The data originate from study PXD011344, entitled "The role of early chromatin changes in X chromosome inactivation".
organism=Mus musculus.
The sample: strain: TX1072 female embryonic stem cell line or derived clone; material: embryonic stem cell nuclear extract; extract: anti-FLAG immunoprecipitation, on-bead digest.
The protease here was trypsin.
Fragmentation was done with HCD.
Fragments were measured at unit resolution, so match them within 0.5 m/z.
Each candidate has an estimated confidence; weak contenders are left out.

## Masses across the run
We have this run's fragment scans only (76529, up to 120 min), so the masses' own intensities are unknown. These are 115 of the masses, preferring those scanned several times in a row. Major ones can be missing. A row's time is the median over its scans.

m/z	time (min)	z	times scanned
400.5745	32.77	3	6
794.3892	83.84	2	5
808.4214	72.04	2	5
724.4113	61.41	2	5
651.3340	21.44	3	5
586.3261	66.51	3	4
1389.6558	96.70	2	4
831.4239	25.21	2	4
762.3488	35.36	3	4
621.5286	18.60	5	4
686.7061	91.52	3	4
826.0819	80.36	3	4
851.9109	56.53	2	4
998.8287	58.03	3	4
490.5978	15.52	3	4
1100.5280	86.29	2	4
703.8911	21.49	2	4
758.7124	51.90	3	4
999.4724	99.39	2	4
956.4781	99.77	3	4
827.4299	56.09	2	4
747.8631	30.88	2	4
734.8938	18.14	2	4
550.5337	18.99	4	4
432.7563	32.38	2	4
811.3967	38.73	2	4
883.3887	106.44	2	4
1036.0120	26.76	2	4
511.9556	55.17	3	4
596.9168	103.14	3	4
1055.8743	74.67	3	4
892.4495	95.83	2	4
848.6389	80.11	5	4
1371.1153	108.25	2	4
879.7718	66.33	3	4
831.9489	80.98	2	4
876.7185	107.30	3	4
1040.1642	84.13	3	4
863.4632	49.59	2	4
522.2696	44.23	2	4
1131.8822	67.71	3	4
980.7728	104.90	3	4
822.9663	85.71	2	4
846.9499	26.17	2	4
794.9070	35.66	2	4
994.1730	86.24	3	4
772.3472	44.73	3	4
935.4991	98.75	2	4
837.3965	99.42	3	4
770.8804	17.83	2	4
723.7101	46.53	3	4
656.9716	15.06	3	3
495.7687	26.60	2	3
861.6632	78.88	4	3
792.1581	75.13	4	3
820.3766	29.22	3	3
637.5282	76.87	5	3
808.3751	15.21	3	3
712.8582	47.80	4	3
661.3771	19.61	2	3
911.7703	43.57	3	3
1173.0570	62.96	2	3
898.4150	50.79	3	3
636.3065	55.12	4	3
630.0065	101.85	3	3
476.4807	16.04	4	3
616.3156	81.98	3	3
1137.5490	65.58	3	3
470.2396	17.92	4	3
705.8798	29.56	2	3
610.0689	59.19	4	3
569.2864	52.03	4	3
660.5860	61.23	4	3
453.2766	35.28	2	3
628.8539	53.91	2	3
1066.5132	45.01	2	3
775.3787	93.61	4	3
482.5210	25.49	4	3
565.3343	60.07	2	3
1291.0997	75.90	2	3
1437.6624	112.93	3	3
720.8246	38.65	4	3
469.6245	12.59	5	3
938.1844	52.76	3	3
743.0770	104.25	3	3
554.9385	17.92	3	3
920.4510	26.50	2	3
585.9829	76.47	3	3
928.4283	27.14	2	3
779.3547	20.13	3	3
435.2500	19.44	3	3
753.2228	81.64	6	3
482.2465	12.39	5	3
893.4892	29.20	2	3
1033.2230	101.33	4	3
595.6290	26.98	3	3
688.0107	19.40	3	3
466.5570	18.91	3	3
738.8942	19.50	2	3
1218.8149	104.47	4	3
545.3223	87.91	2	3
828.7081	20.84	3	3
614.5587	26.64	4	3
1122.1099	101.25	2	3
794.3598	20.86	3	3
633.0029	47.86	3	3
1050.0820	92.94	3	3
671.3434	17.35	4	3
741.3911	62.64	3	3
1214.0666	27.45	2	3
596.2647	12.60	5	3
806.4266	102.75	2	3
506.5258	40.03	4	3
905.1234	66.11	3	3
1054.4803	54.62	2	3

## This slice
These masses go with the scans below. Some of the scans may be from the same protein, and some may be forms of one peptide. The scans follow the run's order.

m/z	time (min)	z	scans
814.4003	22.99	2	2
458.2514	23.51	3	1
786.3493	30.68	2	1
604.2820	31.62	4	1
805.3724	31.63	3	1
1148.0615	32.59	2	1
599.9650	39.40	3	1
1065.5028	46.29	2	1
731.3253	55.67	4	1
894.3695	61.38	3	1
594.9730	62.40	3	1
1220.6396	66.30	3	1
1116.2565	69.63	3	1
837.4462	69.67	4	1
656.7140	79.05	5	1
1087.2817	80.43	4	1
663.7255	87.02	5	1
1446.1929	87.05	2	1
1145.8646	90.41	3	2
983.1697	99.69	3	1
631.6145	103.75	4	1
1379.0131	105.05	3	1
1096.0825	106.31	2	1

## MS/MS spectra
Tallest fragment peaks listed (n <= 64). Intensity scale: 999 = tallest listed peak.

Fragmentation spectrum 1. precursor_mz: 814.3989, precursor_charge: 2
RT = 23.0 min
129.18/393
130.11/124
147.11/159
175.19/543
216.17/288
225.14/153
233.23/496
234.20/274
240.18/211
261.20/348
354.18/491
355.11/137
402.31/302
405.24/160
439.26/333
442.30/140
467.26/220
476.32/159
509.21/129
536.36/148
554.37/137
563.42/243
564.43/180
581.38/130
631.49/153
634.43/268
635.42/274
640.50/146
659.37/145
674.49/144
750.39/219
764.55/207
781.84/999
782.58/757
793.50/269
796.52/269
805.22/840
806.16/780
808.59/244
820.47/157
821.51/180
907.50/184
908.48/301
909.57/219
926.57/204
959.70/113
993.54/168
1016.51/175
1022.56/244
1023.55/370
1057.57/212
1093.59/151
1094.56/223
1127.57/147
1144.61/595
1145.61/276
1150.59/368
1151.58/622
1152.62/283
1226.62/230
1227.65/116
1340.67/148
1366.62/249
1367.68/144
Fragment ions: y1-H2O 129.18, y1 147.11, y2-H2O 216.17, a2 233.23, y2 234.20, b2 261.20, y4 405.24, y5 or b4 476.32, y6 563.42, y7 634.43, y9 820.47, y10 907.50, y11 1022.56, y12 1093.59, y13 1150.59
Proposed sequence: LFSQGADSSVASANGSK at M+2, 0.98
From: Centrosomal protein of 164 kDa (Cep164, Q5DU05)

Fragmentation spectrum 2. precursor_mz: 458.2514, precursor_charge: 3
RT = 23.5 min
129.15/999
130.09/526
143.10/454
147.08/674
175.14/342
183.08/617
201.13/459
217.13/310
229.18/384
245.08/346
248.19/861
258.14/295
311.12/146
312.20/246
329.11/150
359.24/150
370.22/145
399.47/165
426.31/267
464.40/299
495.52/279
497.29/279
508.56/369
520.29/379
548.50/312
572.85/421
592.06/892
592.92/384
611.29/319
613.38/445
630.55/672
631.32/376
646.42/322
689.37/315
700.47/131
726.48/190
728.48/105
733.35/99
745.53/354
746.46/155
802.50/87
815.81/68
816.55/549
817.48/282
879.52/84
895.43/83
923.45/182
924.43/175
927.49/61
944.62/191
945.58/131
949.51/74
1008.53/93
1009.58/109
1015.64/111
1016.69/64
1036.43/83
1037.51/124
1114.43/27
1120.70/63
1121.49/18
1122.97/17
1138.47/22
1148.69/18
Fragment ions: y1-H2O 129.15, y1 147.08, a2 201.13, b2 229.18, y2 248.19, y3-H2O 359.24, y9^2+ 508.56, y10^2+ 572.85, y11^2+ 630.55, y5 646.42, y6-NH3 728.48, y6 745.53, y6 isotope 746.46, y7 816.55, y7 isotope 817.48, y8-NH3 927.49, y8 944.62, y8 isotope 945.58, y9 1015.64, y9 isotope 1016.69
Proposed sequence: LDEAQAVLRETK, 0.99
From: Protein KIBRA (Wwc1, Q5SXA9)

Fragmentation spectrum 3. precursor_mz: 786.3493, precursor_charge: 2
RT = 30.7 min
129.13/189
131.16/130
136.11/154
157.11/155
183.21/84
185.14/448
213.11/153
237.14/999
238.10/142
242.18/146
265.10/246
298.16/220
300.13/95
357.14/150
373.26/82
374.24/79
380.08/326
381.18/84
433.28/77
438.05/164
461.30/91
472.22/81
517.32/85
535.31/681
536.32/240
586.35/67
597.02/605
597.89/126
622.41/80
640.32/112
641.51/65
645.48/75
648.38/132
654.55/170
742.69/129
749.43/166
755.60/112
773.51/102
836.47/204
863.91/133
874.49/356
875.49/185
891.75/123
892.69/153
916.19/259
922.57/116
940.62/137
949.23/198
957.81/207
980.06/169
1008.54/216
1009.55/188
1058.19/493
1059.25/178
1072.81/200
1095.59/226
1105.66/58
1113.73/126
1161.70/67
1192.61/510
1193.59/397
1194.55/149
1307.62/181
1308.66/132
Fragment ions: y1-H2O 129.13, Y immonium 136.11, a2 237.14, b2 265.10, b3 380.08, b3 isotope 381.18, y5-H2O 517.32, y5 535.31, y12^2+ 597.02, y13-H2O^2+ 645.48, y6 648.38, y13^2+ 654.55, y7 749.43, y8 836.47, y10 1008.54, y11 1095.59, y12 1192.61, y12 isotope 1193.59, y13 1307.62, y13 isotope 1308.66
Proposed sequence: TYDPSGDSTLPTCSK, 0.99
From: Nucleolar protein 58 (Nop58, Q6DFW4)

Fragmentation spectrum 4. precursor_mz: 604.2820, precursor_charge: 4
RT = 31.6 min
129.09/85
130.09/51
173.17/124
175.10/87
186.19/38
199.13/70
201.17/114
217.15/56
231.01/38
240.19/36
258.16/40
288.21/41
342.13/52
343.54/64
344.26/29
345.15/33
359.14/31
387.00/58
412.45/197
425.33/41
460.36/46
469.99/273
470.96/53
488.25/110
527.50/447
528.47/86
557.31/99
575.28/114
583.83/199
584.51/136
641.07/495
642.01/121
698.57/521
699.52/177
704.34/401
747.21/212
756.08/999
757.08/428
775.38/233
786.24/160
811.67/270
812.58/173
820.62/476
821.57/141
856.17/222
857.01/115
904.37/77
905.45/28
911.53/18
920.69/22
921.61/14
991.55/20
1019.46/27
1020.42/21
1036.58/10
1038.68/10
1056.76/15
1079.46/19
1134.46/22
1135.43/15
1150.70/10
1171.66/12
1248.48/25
Fragment ions: y1 175.10, b2-H2O 240.19, b2 258.16, b3-NH3 342.13, b3 359.14, y6^2+ 412.45, y3 425.33, y7^2+ 469.99, b4 488.25, y8^2+ 527.50, b5-H2O 557.31, b5 575.28, y9^2+ 583.83, y10^2+ 641.07, y11^2+ 698.57, b6 704.34, y12^2+ 756.08, b7 775.38, y13-H2O^2+ 811.67, y13^2+ 820.62, y14^2+ 856.17, b8 904.37, b8 isotope 905.45, b9 1019.46, b9 isotope 1020.42, b10 1134.46, b10 isotope 1135.43, b11 1248.48
Proposed sequence: KETESEAEDDNLDDLERHLR, 0.99
From: Serine/arginine repetitive matrix protein 1 (Srrm1, Q52KI8)

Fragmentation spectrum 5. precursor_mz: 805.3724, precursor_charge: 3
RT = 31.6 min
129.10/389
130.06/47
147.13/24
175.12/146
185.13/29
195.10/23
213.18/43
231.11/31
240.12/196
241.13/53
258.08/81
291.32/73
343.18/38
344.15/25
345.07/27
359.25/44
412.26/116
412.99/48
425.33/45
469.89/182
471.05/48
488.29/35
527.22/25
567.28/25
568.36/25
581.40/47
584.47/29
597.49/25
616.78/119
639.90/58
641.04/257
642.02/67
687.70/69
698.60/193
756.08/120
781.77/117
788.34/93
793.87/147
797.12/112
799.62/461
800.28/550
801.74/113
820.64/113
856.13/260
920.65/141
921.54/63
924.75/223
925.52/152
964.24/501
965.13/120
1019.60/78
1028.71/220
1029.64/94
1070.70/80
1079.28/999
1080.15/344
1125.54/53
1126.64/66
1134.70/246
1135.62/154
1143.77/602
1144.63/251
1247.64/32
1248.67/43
Same neutral mass as scan 4, at another charge and at about the same time. Recurring here: scan 4's y6^2+, y7^2+, y8^2+, y10^2+, y11^2+, y12^2+, y13^2+ and y14^2+.
Fragment ions: y1 175.12, y3^2+ 213.18, b2-H2O 240.12, b2 258.08, y4^2+ 291.32, b3 359.25, y6^2+ 412.26, y3 425.33, y7^2+ 469.89, b4 488.29, y8^2+ 527.22, y4 581.40, y10^2+ 641.04, y11^2+ 698.60, y12^2+ 756.08, prec-H2O^3+ 799.62, y13^2+ 820.64, y14^2+ 856.13, y15^2+ 920.65, y16^2+ 964.24, y17^2+ 1028.71, y18^2+ 1079.28, y19-H2O^2+ or b10 1134.70, y19^2+ 1143.77, b11 1248.67
Proposed sequence: KETESEAEDDNLDDLERHLR, 0.99
From: Serine/arginine repetitive matrix protein 1 (Srrm1, Q52KI8)

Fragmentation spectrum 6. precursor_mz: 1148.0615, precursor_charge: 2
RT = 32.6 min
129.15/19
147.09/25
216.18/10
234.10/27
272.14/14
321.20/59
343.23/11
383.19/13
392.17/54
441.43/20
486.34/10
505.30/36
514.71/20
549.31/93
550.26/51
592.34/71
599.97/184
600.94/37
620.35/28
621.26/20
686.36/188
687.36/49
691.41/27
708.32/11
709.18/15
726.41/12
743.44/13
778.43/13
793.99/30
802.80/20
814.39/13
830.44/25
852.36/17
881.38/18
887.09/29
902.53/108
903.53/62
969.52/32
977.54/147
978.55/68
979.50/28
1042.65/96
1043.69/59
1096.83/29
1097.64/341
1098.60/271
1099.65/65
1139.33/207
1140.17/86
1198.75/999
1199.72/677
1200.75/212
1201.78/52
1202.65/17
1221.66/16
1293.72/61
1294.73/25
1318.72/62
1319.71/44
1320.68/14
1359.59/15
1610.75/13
Fragment ions: y1-H2O 129.15, y1 147.09, y2-H2O 216.18, y2 234.10, y3 321.20, b3 343.23, y4 392.17, y5 505.30, y6 592.34, b6 686.36, b6 isotope 687.36, y7 691.41, y8 778.43, b8 830.44, b9 977.54, b9 isotope 978.55, prec-H2O^2+ 1139.33, y15 1318.72, y15 isotope 1319.71
Proposed sequence: VSRVEDGSFPGGGNTGSVSLASSK, 0.99
From: Protein enabled homolog (Enah, Q03173)

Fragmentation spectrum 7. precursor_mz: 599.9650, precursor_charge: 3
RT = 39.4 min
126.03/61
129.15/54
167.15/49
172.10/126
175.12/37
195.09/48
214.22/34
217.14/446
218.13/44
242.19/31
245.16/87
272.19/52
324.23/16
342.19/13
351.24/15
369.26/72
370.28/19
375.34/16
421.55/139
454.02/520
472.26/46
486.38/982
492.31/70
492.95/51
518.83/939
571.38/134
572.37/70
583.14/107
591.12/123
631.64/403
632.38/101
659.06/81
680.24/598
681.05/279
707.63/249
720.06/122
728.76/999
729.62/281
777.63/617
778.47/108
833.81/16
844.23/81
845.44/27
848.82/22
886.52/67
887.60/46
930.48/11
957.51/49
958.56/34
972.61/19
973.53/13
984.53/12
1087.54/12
Fragment ions: y1 175.12, a2 217.14, b2 245.16, y2 272.19, b3 342.19, y3 369.26, y3 isotope 370.28, y10^3+ 454.02, y11^3+ 486.38, y12^3+ 518.83, y8^2+ or y9-H3PO4^2+ 583.14, y10^2+ 680.24, y11-H2O^2+ 720.06, y11^2+ 728.76, y12^2+ 777.63
Proposed sequence: MLPPPPMWRRS(+79.97)PPR, 0.90
From: RNA-binding protein with serine-rich domain 1 (Rnps1, Q99M28)

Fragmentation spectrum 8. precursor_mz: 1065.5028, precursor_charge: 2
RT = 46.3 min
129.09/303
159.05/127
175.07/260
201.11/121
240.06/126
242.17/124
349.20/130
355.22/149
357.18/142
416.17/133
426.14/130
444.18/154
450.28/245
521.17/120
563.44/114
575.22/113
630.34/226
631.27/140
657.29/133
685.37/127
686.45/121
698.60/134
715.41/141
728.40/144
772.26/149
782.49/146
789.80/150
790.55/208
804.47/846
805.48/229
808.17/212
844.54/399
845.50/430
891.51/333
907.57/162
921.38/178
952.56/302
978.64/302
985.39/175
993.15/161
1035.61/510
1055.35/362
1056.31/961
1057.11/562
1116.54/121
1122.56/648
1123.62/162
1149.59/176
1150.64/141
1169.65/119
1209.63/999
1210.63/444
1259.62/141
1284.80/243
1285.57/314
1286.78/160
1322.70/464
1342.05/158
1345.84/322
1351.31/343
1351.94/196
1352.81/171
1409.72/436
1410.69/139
Fragment ions: y1 175.07, b2 201.11, y3 349.20, b4-H2O 357.18, b5-H2O 444.18, y4 450.28, y5 563.44, b6-H2O 575.22, y8 804.47, y8 isotope 805.48, y9 891.51, b9 921.38, y10 978.64, y11 1035.61, prec-H2O^2+ 1056.31, y12 1122.56, y12 isotope 1123.62, y13 1209.63, y13 isotope 1210.63, y14 1322.70, y15 1409.72, y15 isotope 1410.69
Proposed sequence: SLSSSMQSLSSGSSPGSLTSSR, 0.99
From: Protein KIBRA (Wwc1, Q5SXA9)

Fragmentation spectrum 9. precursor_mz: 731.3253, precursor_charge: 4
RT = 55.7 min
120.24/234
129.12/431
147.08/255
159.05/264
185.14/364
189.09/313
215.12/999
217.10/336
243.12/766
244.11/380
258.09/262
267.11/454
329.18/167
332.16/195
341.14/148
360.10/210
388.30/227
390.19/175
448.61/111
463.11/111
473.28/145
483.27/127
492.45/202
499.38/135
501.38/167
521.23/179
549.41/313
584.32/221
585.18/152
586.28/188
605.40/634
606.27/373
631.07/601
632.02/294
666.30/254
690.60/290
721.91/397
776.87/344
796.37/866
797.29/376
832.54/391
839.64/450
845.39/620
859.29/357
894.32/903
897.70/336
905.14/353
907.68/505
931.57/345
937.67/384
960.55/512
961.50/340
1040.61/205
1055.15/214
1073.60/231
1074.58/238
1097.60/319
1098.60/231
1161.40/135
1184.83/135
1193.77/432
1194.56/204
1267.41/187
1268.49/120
Fragment ions: F immonium 120.24, y1-H2O 129.12, y1 147.08, a2 215.12, b2 243.12, y3 388.30, b3 390.19, y9^2+ 492.45, y11^2+ 549.41, y23^3+ 796.37, y7 839.64, y24^3+ 845.39, y25^3+ 894.32, y10 1040.61, y11 1097.60, y11 isotope 1098.60, y23^2+ 1193.77, y24^2+ 1267.41
Proposed sequence: LEFFGFEDHDETGGDEGGSGSSNYKIK, 0.90
From: Wings apart-like protein homolog (Wapl, Q65Z40)

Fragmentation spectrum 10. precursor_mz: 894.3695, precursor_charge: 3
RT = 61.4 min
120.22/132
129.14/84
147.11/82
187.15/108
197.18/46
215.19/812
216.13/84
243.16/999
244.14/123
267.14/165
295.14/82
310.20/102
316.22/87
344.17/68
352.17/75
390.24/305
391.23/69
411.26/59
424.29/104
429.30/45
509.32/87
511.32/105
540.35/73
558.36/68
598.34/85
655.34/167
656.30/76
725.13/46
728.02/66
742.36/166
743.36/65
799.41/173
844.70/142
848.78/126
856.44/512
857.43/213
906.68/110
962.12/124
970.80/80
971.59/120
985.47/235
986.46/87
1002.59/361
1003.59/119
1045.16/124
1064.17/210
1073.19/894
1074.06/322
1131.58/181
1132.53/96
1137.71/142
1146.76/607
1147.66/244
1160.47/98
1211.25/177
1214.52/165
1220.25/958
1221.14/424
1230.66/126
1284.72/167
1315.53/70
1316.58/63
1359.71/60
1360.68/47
Against scan 9, the neutral mass is about 241.19 Da lighter. Recurring here: scan 9's b2, b3 and y1. Shifted by that mass, divided by the ion's charge: that scan's y7 to 598.34 (y5 here), y10 to 799.41 (y8 here), y11 to 856.44 (y9 here), y23^2+ to 1073.19 (y21^2+ here), y24^2+ to 1146.76 (y22^2+ here).
Fragment ions: F immonium 120.22, y1-H2O 129.14, y1 147.11, a2 215.19, b2 243.16, y2 310.20, b3 390.24, b3 isotope 391.23, y3 424.29, a4 509.32, y4 511.32, y5 598.34, y6 655.34, y6 isotope 656.30, y7 742.36, y7 isotope 743.36, y8 799.41, y17^2+ or b15^2+ 848.78, y9 856.44, y9 isotope 857.43, y18^2+ 906.68, y19^2+ or b18^2+ 970.80, y10 or b8 985.47, y21-H2O^2+ 1064.17, y21^2+ 1073.19, y22-H2O^2+ 1137.71, y22^2+ 1146.76, y23-H2O^2+ 1211.25, y13 1214.52, y23^2+ 1220.25, y24^2+ 1284.72, y14 1315.53, y14 isotope 1316.58
Proposed sequence: LEFFGFEDHDETGGDEGGSGSSNYK, 0.99
From: Wings apart-like protein homolog (Wapl, Q65Z40)

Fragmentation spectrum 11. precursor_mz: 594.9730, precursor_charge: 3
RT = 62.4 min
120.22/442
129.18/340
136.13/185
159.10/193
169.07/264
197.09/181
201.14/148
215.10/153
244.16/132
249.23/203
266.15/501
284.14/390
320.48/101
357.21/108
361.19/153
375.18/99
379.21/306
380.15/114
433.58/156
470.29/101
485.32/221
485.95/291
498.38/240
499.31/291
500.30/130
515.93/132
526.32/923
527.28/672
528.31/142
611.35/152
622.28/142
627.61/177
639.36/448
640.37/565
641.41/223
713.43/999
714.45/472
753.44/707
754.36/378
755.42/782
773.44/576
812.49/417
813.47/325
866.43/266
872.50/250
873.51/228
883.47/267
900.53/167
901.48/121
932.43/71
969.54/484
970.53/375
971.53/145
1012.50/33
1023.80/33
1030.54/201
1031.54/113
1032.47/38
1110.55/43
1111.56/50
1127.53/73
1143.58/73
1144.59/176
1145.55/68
Fragment ions: F immonium 120.22, y1-H2O 129.18, W immonium 159.10, b2 266.15, y2 284.14, b3-H2O 361.19, b3 379.21, b3 isotope 380.15, y3 470.29, y8^2+ 515.93, b4 526.32, y4 527.28, y4 isotope 528.31, a5 611.35, b5-NH3 or y5-H2O 622.28, b5 639.36, y5 640.37, y5 isotope 641.41, b6 753.44, b6 isotope 754.36, y6 755.42, y7-NH3 866.43, y7 883.47, b7 900.53, b7 isotope 901.48, y8-H2O 1012.50, y8 1030.54, y8 isotope 1031.54, y9-NH3 1127.53, b9 1143.58, y9 1144.59, y9 isotope 1145.55
Proposed sequence: HQLFINFQDLGWHK, 0.99
From: Growth/differentiation factor 3 (Gdf3, Q07104)

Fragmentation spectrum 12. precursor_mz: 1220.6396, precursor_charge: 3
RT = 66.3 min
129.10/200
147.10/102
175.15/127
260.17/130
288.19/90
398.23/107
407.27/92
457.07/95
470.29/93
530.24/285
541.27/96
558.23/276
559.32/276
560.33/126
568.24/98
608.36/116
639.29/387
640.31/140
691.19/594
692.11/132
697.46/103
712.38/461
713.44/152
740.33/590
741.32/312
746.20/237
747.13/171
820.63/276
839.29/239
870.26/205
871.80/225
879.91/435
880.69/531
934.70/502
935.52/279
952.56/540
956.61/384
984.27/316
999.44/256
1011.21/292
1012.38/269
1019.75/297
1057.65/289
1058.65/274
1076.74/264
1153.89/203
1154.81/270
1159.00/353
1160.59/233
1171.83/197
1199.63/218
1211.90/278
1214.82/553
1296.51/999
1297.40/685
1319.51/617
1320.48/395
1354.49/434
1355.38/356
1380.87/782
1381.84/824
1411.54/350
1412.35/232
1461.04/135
Fragment ions: y1-H2O 129.10, y1 147.10, y2 or a3 260.17, b3 288.19, y4-NH3 470.29, y12^2+ 691.19, b17^2+ 870.26, b18^2+ 934.70, b9 952.56, y8 956.61, b19^2+ 984.27, b20^2+ 1019.75, y9 1057.65, y32^3+ or y10-NH3 1153.89, b33^3+ 1171.83, y25^2+ 1354.49, y12 1380.87, y12 isotope 1381.84
Proposed sequence: SISYSSQKAPSGVSETEEVALQPLLTPKDEVQLK at M+1, 0.70; alternatively SISYSSQKAPSGVSETEEVALQ(+0.98)PLLTPKDEVQLK, 0.10
From: Palmitoyltransferase ZDHHC5 (Zdhhc5, Q8VDZ4), if the peptide is right

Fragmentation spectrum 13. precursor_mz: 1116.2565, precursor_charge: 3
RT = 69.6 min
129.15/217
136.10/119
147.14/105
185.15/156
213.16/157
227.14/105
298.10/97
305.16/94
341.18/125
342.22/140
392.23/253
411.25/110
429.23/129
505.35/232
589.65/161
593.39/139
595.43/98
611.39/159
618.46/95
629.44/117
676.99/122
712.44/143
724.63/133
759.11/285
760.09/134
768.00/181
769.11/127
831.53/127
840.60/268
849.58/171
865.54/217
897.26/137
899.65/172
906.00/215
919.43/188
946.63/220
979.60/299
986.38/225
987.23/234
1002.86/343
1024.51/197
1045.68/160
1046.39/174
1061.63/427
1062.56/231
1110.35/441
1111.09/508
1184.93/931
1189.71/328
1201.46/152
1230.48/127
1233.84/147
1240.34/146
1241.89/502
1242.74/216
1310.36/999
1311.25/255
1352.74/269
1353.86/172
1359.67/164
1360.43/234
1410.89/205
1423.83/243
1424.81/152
Fragment ions: y1-H2O 129.15, Y immonium 136.10, y1 147.14, a2 185.15, b2 213.16, y3 305.16, b3 342.22, y4 392.23, b4-H2O 411.25, b4 429.23, y5 505.35, y11^2+ 595.43, b6-H2O 611.39, y6 618.46, b6 629.44, y12^2+ or y18^3+ 676.99, y13^2+ 712.44, b13^2+ 724.63, b14^2+ 768.00, b15-H2O^2+ 840.60, b15^2+ 849.58, b8 865.54, b16^2+ 906.00, y9 946.63, b9 979.60, y27^3+ 1002.86, y28^3+ 1045.68, y10 1061.63, y10 isotope 1062.56, prec-H2O^3+ 1110.35, y21^2+ 1184.93, y11 1189.71, b21^2+ 1201.46, y22^2+ 1241.89, y23^2+ 1310.36, y12 1352.74, y12 isotope 1353.86, y24^2+ 1359.67, y13 1423.83, y13 isotope 1424.81
Proposed sequence: VLESVTVHNPENQSYLIAYKDSQLIISSAK, 0.99
From: Wings apart-like protein homolog (Wapl, Q65Z40)

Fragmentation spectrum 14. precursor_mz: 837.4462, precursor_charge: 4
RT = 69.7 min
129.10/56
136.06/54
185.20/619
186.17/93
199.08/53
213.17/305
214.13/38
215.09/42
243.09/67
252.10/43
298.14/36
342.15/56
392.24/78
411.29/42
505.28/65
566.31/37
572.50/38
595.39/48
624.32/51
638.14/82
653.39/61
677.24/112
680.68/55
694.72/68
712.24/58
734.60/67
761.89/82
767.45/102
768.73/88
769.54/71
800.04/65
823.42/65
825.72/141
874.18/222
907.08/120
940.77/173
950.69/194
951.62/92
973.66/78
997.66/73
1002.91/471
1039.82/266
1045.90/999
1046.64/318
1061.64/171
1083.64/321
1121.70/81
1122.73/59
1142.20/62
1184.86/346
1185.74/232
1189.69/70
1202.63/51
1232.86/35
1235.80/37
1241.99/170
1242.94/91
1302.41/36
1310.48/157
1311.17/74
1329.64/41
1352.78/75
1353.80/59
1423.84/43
The same neutral mass as scan 13, in a different charge state and at about the same time. The peaks in common include that scan's y11^2+, y12, y13, y21^2+, y22^2+, y23^2+, y27^3+ and y28^3+.
Fragment ions: y1-H2O 129.10, Y immonium 136.06, a2 185.20, b2 213.17, b3 342.15, y4 392.24, b4-H2O 411.29, y5 505.28, y11^2+ 595.39, y15^2+ 825.72, y23^3+ 874.18, y16^2+ or y24^3+ 907.08, y25^3+ 940.77, y17^2+ 950.69, y26^3+ 973.66, y27^3+ 1002.91, y28^3+ 1045.90, y10 1061.64, y29^3+ 1083.64, y21^2+ 1184.86, y11 1189.69, b22-H2O^2+ 1235.80, y22^2+ 1241.99, y23^2+ 1310.48, y12 1352.78, y12 isotope 1353.80, y13 1423.84
Proposed sequence: VLESVTVHNPENQSYLIAYKDSQLIISSAK, 0.99
From: Wings apart-like protein homolog (Wapl, Q65Z40)

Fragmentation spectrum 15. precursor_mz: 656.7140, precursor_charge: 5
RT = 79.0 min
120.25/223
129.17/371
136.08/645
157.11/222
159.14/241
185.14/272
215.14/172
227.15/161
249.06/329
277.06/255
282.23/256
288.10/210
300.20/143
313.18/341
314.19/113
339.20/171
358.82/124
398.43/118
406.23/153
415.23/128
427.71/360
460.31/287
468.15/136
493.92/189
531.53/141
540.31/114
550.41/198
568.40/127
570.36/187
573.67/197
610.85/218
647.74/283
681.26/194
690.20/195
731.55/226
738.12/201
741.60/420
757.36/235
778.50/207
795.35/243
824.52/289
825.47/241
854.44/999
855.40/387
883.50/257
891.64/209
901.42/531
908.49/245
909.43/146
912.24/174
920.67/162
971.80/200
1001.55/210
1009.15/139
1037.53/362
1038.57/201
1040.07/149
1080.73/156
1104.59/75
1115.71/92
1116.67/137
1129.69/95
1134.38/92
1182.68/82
Fragment ions: nothing assigned
Proposed sequence: none found

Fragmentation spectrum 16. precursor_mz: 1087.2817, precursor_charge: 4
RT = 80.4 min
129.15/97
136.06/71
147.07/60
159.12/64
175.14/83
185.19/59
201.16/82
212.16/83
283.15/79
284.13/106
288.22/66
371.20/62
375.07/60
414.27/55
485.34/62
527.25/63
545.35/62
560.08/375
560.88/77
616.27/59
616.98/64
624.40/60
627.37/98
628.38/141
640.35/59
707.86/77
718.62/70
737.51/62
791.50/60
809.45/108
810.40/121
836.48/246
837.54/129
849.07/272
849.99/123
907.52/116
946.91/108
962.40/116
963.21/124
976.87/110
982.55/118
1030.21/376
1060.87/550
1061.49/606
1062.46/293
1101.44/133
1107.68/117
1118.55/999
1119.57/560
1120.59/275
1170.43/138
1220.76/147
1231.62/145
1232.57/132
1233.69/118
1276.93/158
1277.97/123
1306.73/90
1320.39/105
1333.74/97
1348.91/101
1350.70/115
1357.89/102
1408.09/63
Fragment ions: y1-H2O 129.15, Y immonium 136.06, y1 147.07, b2 201.16, b3-H2O 284.13, b4-H2O 371.20, b6-H2O 545.35, y10^2+ 560.08, y11^2+ 616.27, y5 624.40, y7 836.48, y7 isotope 837.54, y8 907.52, b18^2+ 976.87, y10-NH3 1101.44, y10 1118.55, y10 isotope 1119.57, y11 1231.62, y11 isotope 1232.57, y37^3+ 1348.91, b26^2+ 1408.09
Proposed sequence: LSTSSSISSADLFDEQRKQTAGNYNLSNVLPNAPDMAQFK at M+1, 0.65; alternatively LSTSSSISSADLFDEQRKQTAGNYN(+0.98)LSNVLPNAPDMAQFK, 0.05; alternatively LSTSSSISSADLFDEQRKQTAGN(+0.98)YNLSNVLPNAPDMAQFK, 0.05
Either deamidation, or the instrument picked a heavier isotope.
From: ADP-ribosylation factor GTPase-activating protein 3 (Arfgap3, Q9D8S3), if the peptide is right

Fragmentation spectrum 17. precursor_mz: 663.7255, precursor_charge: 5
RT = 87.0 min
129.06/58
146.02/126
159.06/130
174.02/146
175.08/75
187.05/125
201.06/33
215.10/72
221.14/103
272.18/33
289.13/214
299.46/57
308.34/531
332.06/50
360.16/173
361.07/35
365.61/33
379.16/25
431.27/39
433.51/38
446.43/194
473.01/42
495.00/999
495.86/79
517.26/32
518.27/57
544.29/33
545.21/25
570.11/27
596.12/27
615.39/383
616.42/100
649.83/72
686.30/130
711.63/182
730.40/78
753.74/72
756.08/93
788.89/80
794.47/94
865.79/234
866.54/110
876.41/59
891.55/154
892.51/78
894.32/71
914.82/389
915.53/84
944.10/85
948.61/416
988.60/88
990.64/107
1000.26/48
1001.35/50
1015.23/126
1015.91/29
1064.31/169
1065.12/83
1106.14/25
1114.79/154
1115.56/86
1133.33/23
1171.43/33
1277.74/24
Fragment ions: a1 146.02, W immonium 159.06, b1 174.02, b2 289.13, y5^2+ 308.34, a3 332.06, b3 360.16, b3 isotope 361.07, y3 431.27, y4 518.27, y5 615.39, y5 isotope 616.42, y6 730.40, y18^3+ 756.08, y19^3+ 788.89, y21^3+ 865.79, b15^2+ or y22^3+ 914.82, y23^3+ 948.61, y16^2+ 1015.23, y18^2+ 1133.33
Proposed sequence: (+42.01)-MDALTFDDVHVHFTREEWSLLDPSQKR, 0.99
From: Predicted gene 17067 (Gm17067, E9Q6S4)

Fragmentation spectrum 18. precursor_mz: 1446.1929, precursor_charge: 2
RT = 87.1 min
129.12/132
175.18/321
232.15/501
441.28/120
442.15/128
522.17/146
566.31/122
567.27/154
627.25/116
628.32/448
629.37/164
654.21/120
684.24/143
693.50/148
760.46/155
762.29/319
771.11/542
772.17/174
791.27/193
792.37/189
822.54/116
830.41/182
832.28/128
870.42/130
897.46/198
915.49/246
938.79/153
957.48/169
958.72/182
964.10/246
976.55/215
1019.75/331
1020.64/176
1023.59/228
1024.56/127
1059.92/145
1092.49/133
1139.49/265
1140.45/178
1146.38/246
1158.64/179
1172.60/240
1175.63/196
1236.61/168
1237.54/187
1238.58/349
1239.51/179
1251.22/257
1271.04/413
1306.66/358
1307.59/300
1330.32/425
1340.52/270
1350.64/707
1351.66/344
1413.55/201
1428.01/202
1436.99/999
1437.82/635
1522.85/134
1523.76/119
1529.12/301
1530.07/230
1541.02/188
Fragment ions: nothing assigned
Proposed sequence: unassigned

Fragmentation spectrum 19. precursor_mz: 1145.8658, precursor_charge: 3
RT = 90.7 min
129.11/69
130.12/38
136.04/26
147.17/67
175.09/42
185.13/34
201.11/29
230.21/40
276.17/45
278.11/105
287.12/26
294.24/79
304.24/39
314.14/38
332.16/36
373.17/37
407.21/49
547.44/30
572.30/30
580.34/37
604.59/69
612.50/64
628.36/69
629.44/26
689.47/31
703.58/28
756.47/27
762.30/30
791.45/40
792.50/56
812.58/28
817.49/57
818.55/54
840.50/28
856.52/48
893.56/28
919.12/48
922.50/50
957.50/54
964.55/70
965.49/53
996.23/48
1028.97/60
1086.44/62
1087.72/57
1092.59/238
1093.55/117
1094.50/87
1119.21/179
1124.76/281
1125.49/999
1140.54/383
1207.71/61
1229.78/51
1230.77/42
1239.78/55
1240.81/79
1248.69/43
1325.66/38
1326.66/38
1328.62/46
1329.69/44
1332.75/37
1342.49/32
Fragment ions: nothing assigned
Proposed sequence: unknown

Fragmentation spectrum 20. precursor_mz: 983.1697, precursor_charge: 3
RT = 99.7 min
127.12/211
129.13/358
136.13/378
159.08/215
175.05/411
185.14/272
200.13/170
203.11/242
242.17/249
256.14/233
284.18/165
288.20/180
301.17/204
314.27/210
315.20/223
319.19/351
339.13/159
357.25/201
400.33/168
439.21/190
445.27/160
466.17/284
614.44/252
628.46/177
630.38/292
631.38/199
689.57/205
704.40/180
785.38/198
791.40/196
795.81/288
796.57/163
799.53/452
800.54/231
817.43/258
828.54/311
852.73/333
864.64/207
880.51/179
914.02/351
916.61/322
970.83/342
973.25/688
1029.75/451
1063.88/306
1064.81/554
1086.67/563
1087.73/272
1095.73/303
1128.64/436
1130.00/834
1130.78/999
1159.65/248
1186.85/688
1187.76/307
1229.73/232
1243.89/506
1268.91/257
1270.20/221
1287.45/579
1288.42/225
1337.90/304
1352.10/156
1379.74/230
Fragment ions: Y immonium 136.13, b3-H2O 256.14, y2-H2O 301.17, y2 319.19, b4-H2O 357.25, y3 466.17, b7 689.57, y13^2+ 795.81, y14^2+ 852.73, y15^2+ 916.61, y16^2+ 973.25, y17^2+ 1029.75, y18^2+ 1086.67, y19^2+ 1130.00, y9-NH3 1159.65, y20^2+ 1186.85, y21^2+ 1243.89, y22^2+ 1287.45, y23^2+ 1337.90
Proposed sequence: ATTTSNLSNLLQLGLDENNRLNVFHY, 0.99
From: Centrosomal protein of 164 kDa (Cep164, Q5DU05)

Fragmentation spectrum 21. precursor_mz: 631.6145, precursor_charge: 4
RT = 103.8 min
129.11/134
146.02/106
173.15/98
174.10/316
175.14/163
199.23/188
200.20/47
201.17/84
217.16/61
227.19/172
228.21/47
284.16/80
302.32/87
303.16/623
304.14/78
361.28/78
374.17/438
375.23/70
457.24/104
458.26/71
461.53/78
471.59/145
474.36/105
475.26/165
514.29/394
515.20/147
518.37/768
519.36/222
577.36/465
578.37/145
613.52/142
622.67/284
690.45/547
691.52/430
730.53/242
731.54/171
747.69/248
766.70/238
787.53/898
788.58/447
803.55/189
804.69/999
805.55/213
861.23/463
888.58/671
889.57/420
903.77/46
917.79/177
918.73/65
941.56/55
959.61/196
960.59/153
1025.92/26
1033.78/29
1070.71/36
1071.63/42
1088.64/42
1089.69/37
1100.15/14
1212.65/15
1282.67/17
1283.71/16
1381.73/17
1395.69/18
Fragment ions: a2 199.23, b2 227.19, y3 361.28, y4-NH3 457.24, y4 474.36, y5 577.36, y5 isotope 578.37, y6 690.45, b14^2+ 747.69, y21^3+ 766.70, y7 803.55, b15^2+ 804.69, b16^2+ 861.23, b17^2+ 917.79, b19^2+ 1025.92, b11 1212.65
Proposed sequence: LLVGSKDDERVPALNLLICLVSR, 0.99
From: Gem-associated protein 2 (Gemin2, Q9CQQ4)

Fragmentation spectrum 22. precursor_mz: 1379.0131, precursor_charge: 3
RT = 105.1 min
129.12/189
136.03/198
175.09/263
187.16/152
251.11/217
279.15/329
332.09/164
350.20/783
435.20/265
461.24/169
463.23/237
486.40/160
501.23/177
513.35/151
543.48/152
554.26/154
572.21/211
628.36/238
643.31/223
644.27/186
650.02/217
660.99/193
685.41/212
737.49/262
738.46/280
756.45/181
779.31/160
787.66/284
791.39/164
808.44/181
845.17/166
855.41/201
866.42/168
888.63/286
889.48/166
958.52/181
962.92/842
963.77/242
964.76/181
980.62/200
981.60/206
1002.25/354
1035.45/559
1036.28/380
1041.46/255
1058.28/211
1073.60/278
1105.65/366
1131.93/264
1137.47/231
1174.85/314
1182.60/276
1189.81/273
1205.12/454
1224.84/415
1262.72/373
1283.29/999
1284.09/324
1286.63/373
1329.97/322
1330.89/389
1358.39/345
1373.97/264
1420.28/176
Fragment ions: Y immonium 136.03, y1 175.09, a2 251.11, b2 279.15, b3 350.20, y4 461.24, b4 463.23, y7-H2O 756.45, y16^2+ 787.66, y17^2+ 845.17, y9 888.63, y9 isotope 889.48, y20^2+ 1002.25, y11 1073.60, y12 1174.85, y35^3+ 1224.84, y36^3+ 1262.72, b24^2+ 1330.89
Proposed sequence: MFAIYDGFEGFANGQIKEIGWADVGGWTGQGGSILGTKR at M+1, 0.80; alternatively MFAIYDGFEGFAN(+0.98)GQIKEIGWADVGGWTGQGGSILGTKR, 0.05
Either deamidation, or the instrument picked a heavier isotope.
From: ATP-dependent 6-phosphofructokinase, platelet type (Pfkp, Q9WUA3)

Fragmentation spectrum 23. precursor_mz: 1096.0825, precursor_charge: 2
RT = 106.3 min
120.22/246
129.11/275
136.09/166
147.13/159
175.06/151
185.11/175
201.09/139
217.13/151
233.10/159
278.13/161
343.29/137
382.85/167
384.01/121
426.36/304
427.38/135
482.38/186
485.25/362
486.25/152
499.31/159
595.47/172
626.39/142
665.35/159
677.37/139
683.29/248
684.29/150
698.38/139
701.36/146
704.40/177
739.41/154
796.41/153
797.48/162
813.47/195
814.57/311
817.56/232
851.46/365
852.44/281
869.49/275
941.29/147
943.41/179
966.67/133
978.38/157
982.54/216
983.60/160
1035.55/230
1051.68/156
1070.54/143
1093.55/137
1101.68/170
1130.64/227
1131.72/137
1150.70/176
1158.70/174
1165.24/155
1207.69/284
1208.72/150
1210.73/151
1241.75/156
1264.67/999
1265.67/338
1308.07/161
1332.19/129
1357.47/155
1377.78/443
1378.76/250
Fragment ions: F immonium 120.22, y1 175.06, b5-NH3 482.38, b5 499.31, b6-NH3 or y12-H2O^2+ 595.47, y6 677.37, b7-NH3 698.38, b8-H2O 796.41, b8-NH3 797.48, b8 814.57, b10-H2O 966.67, y10 1035.55, y11 1150.70, y12 1207.69, y12 isotope 1208.72, y13 1264.67, y13 isotope 1265.67, y14 1377.78, y14 isotope 1378.76
Proposed sequence: LGITNLCVIGGDGSLTGANLFR, 0.90
From: ATP-dependent 6-phosphofructokinase, platelet type (Pfkp, Q9WUA3)

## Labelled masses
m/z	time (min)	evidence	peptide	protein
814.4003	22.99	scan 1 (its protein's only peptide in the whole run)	LFSQGADSSVASANGSK at M+2	Cep164 (rests on one peptide)
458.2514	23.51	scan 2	LDEAQAVLRETK	Wwc1
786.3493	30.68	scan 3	TYDPSGDSTLPTCSK	Nop58
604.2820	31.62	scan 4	KETESEAEDDNLDDLERHLR	Srrm1
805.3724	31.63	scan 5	KETESEAEDDNLDDLERHLR	Srrm1
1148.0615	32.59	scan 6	VSRVEDGSFPGGGNTGSVSLASSK	Enah
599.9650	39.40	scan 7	MLPPPPMWRRS(+79.97)PPR	Rnps1
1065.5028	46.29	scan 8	SLSSSMQSLSSGSSPGSLTSSR	Wwc1
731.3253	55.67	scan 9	LEFFGFEDHDETGGDEGGSGSSNYKIK	Wapl
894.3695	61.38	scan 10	LEFFGFEDHDETGGDEGGSGSSNYK	Wapl
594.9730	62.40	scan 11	HQLFINFQDLGWHK	Gdf3
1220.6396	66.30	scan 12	SISYSSQKAPSGVSETEEVALQPLLTPKDEVQLK at M+1 (uncertain)	Zdhhc5, if the peptide is right
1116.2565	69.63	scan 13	VLESVTVHNPENQSYLIAYKDSQLIISSAK	Wapl
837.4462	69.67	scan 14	VLESVTVHNPENQSYLIAYKDSQLIISSAK	Wapl
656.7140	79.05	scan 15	unknown	-
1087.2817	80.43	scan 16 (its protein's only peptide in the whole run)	LSTSSSISSADLFDEQRKQTAGNYNLSNVLPNAPDMAQFK at M+1 (uncertain)	Arfgap3, if the peptide is right (rests on one peptide)
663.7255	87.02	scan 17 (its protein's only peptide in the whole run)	(+42.01)-MDALTFDDVHVHFTREEWSLLDPSQKR	Predicted gene 17067 (E9Q6S4) (rests on one peptide)
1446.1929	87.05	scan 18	unknown	-
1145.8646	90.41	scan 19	unknown	-
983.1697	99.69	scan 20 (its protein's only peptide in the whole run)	ATTTSNLSNLLQLGLDENNRLNVFHY	Cep164 (rests on one peptide)
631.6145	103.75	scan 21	LLVGSKDDERVPALNLLICLVSR	Gemin2
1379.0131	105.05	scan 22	MFAIYDGFEGFANGQIKEIGWADVGGWTGQGGSILGTKR at M+1 (uncertain)	Pfkp
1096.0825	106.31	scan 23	LGITNLCVIGGDGSLTGANLFR	Pfkp

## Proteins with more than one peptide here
- Scans 1 and 20: 2 peptides of Centrosomal protein of 164 kDa (Cep164, Q5DU05). These scans cover residues 284-300 and 1421-1446 of its 1446 residues.
- Scans 2 and 8: 2 peptides of Protein KIBRA (Wwc1, Q5SXA9). These scans cover residues 211-222 and 425-446 of its 1104 residues.
- Scans 9, 10, 13 and 14: 3 peptides of Wings apart-like protein homolog (Wapl, Q65Z40). These scans cover residues 434-460 and 867-896 of its 1200 residues.
- Scans 22 and 23: 2 peptides of ATP-dependent 6-phosphofructokinase, platelet type (Pfkp, Q9WUA3). These scans cover residues 116-137 and 442-480 of its 784 residues.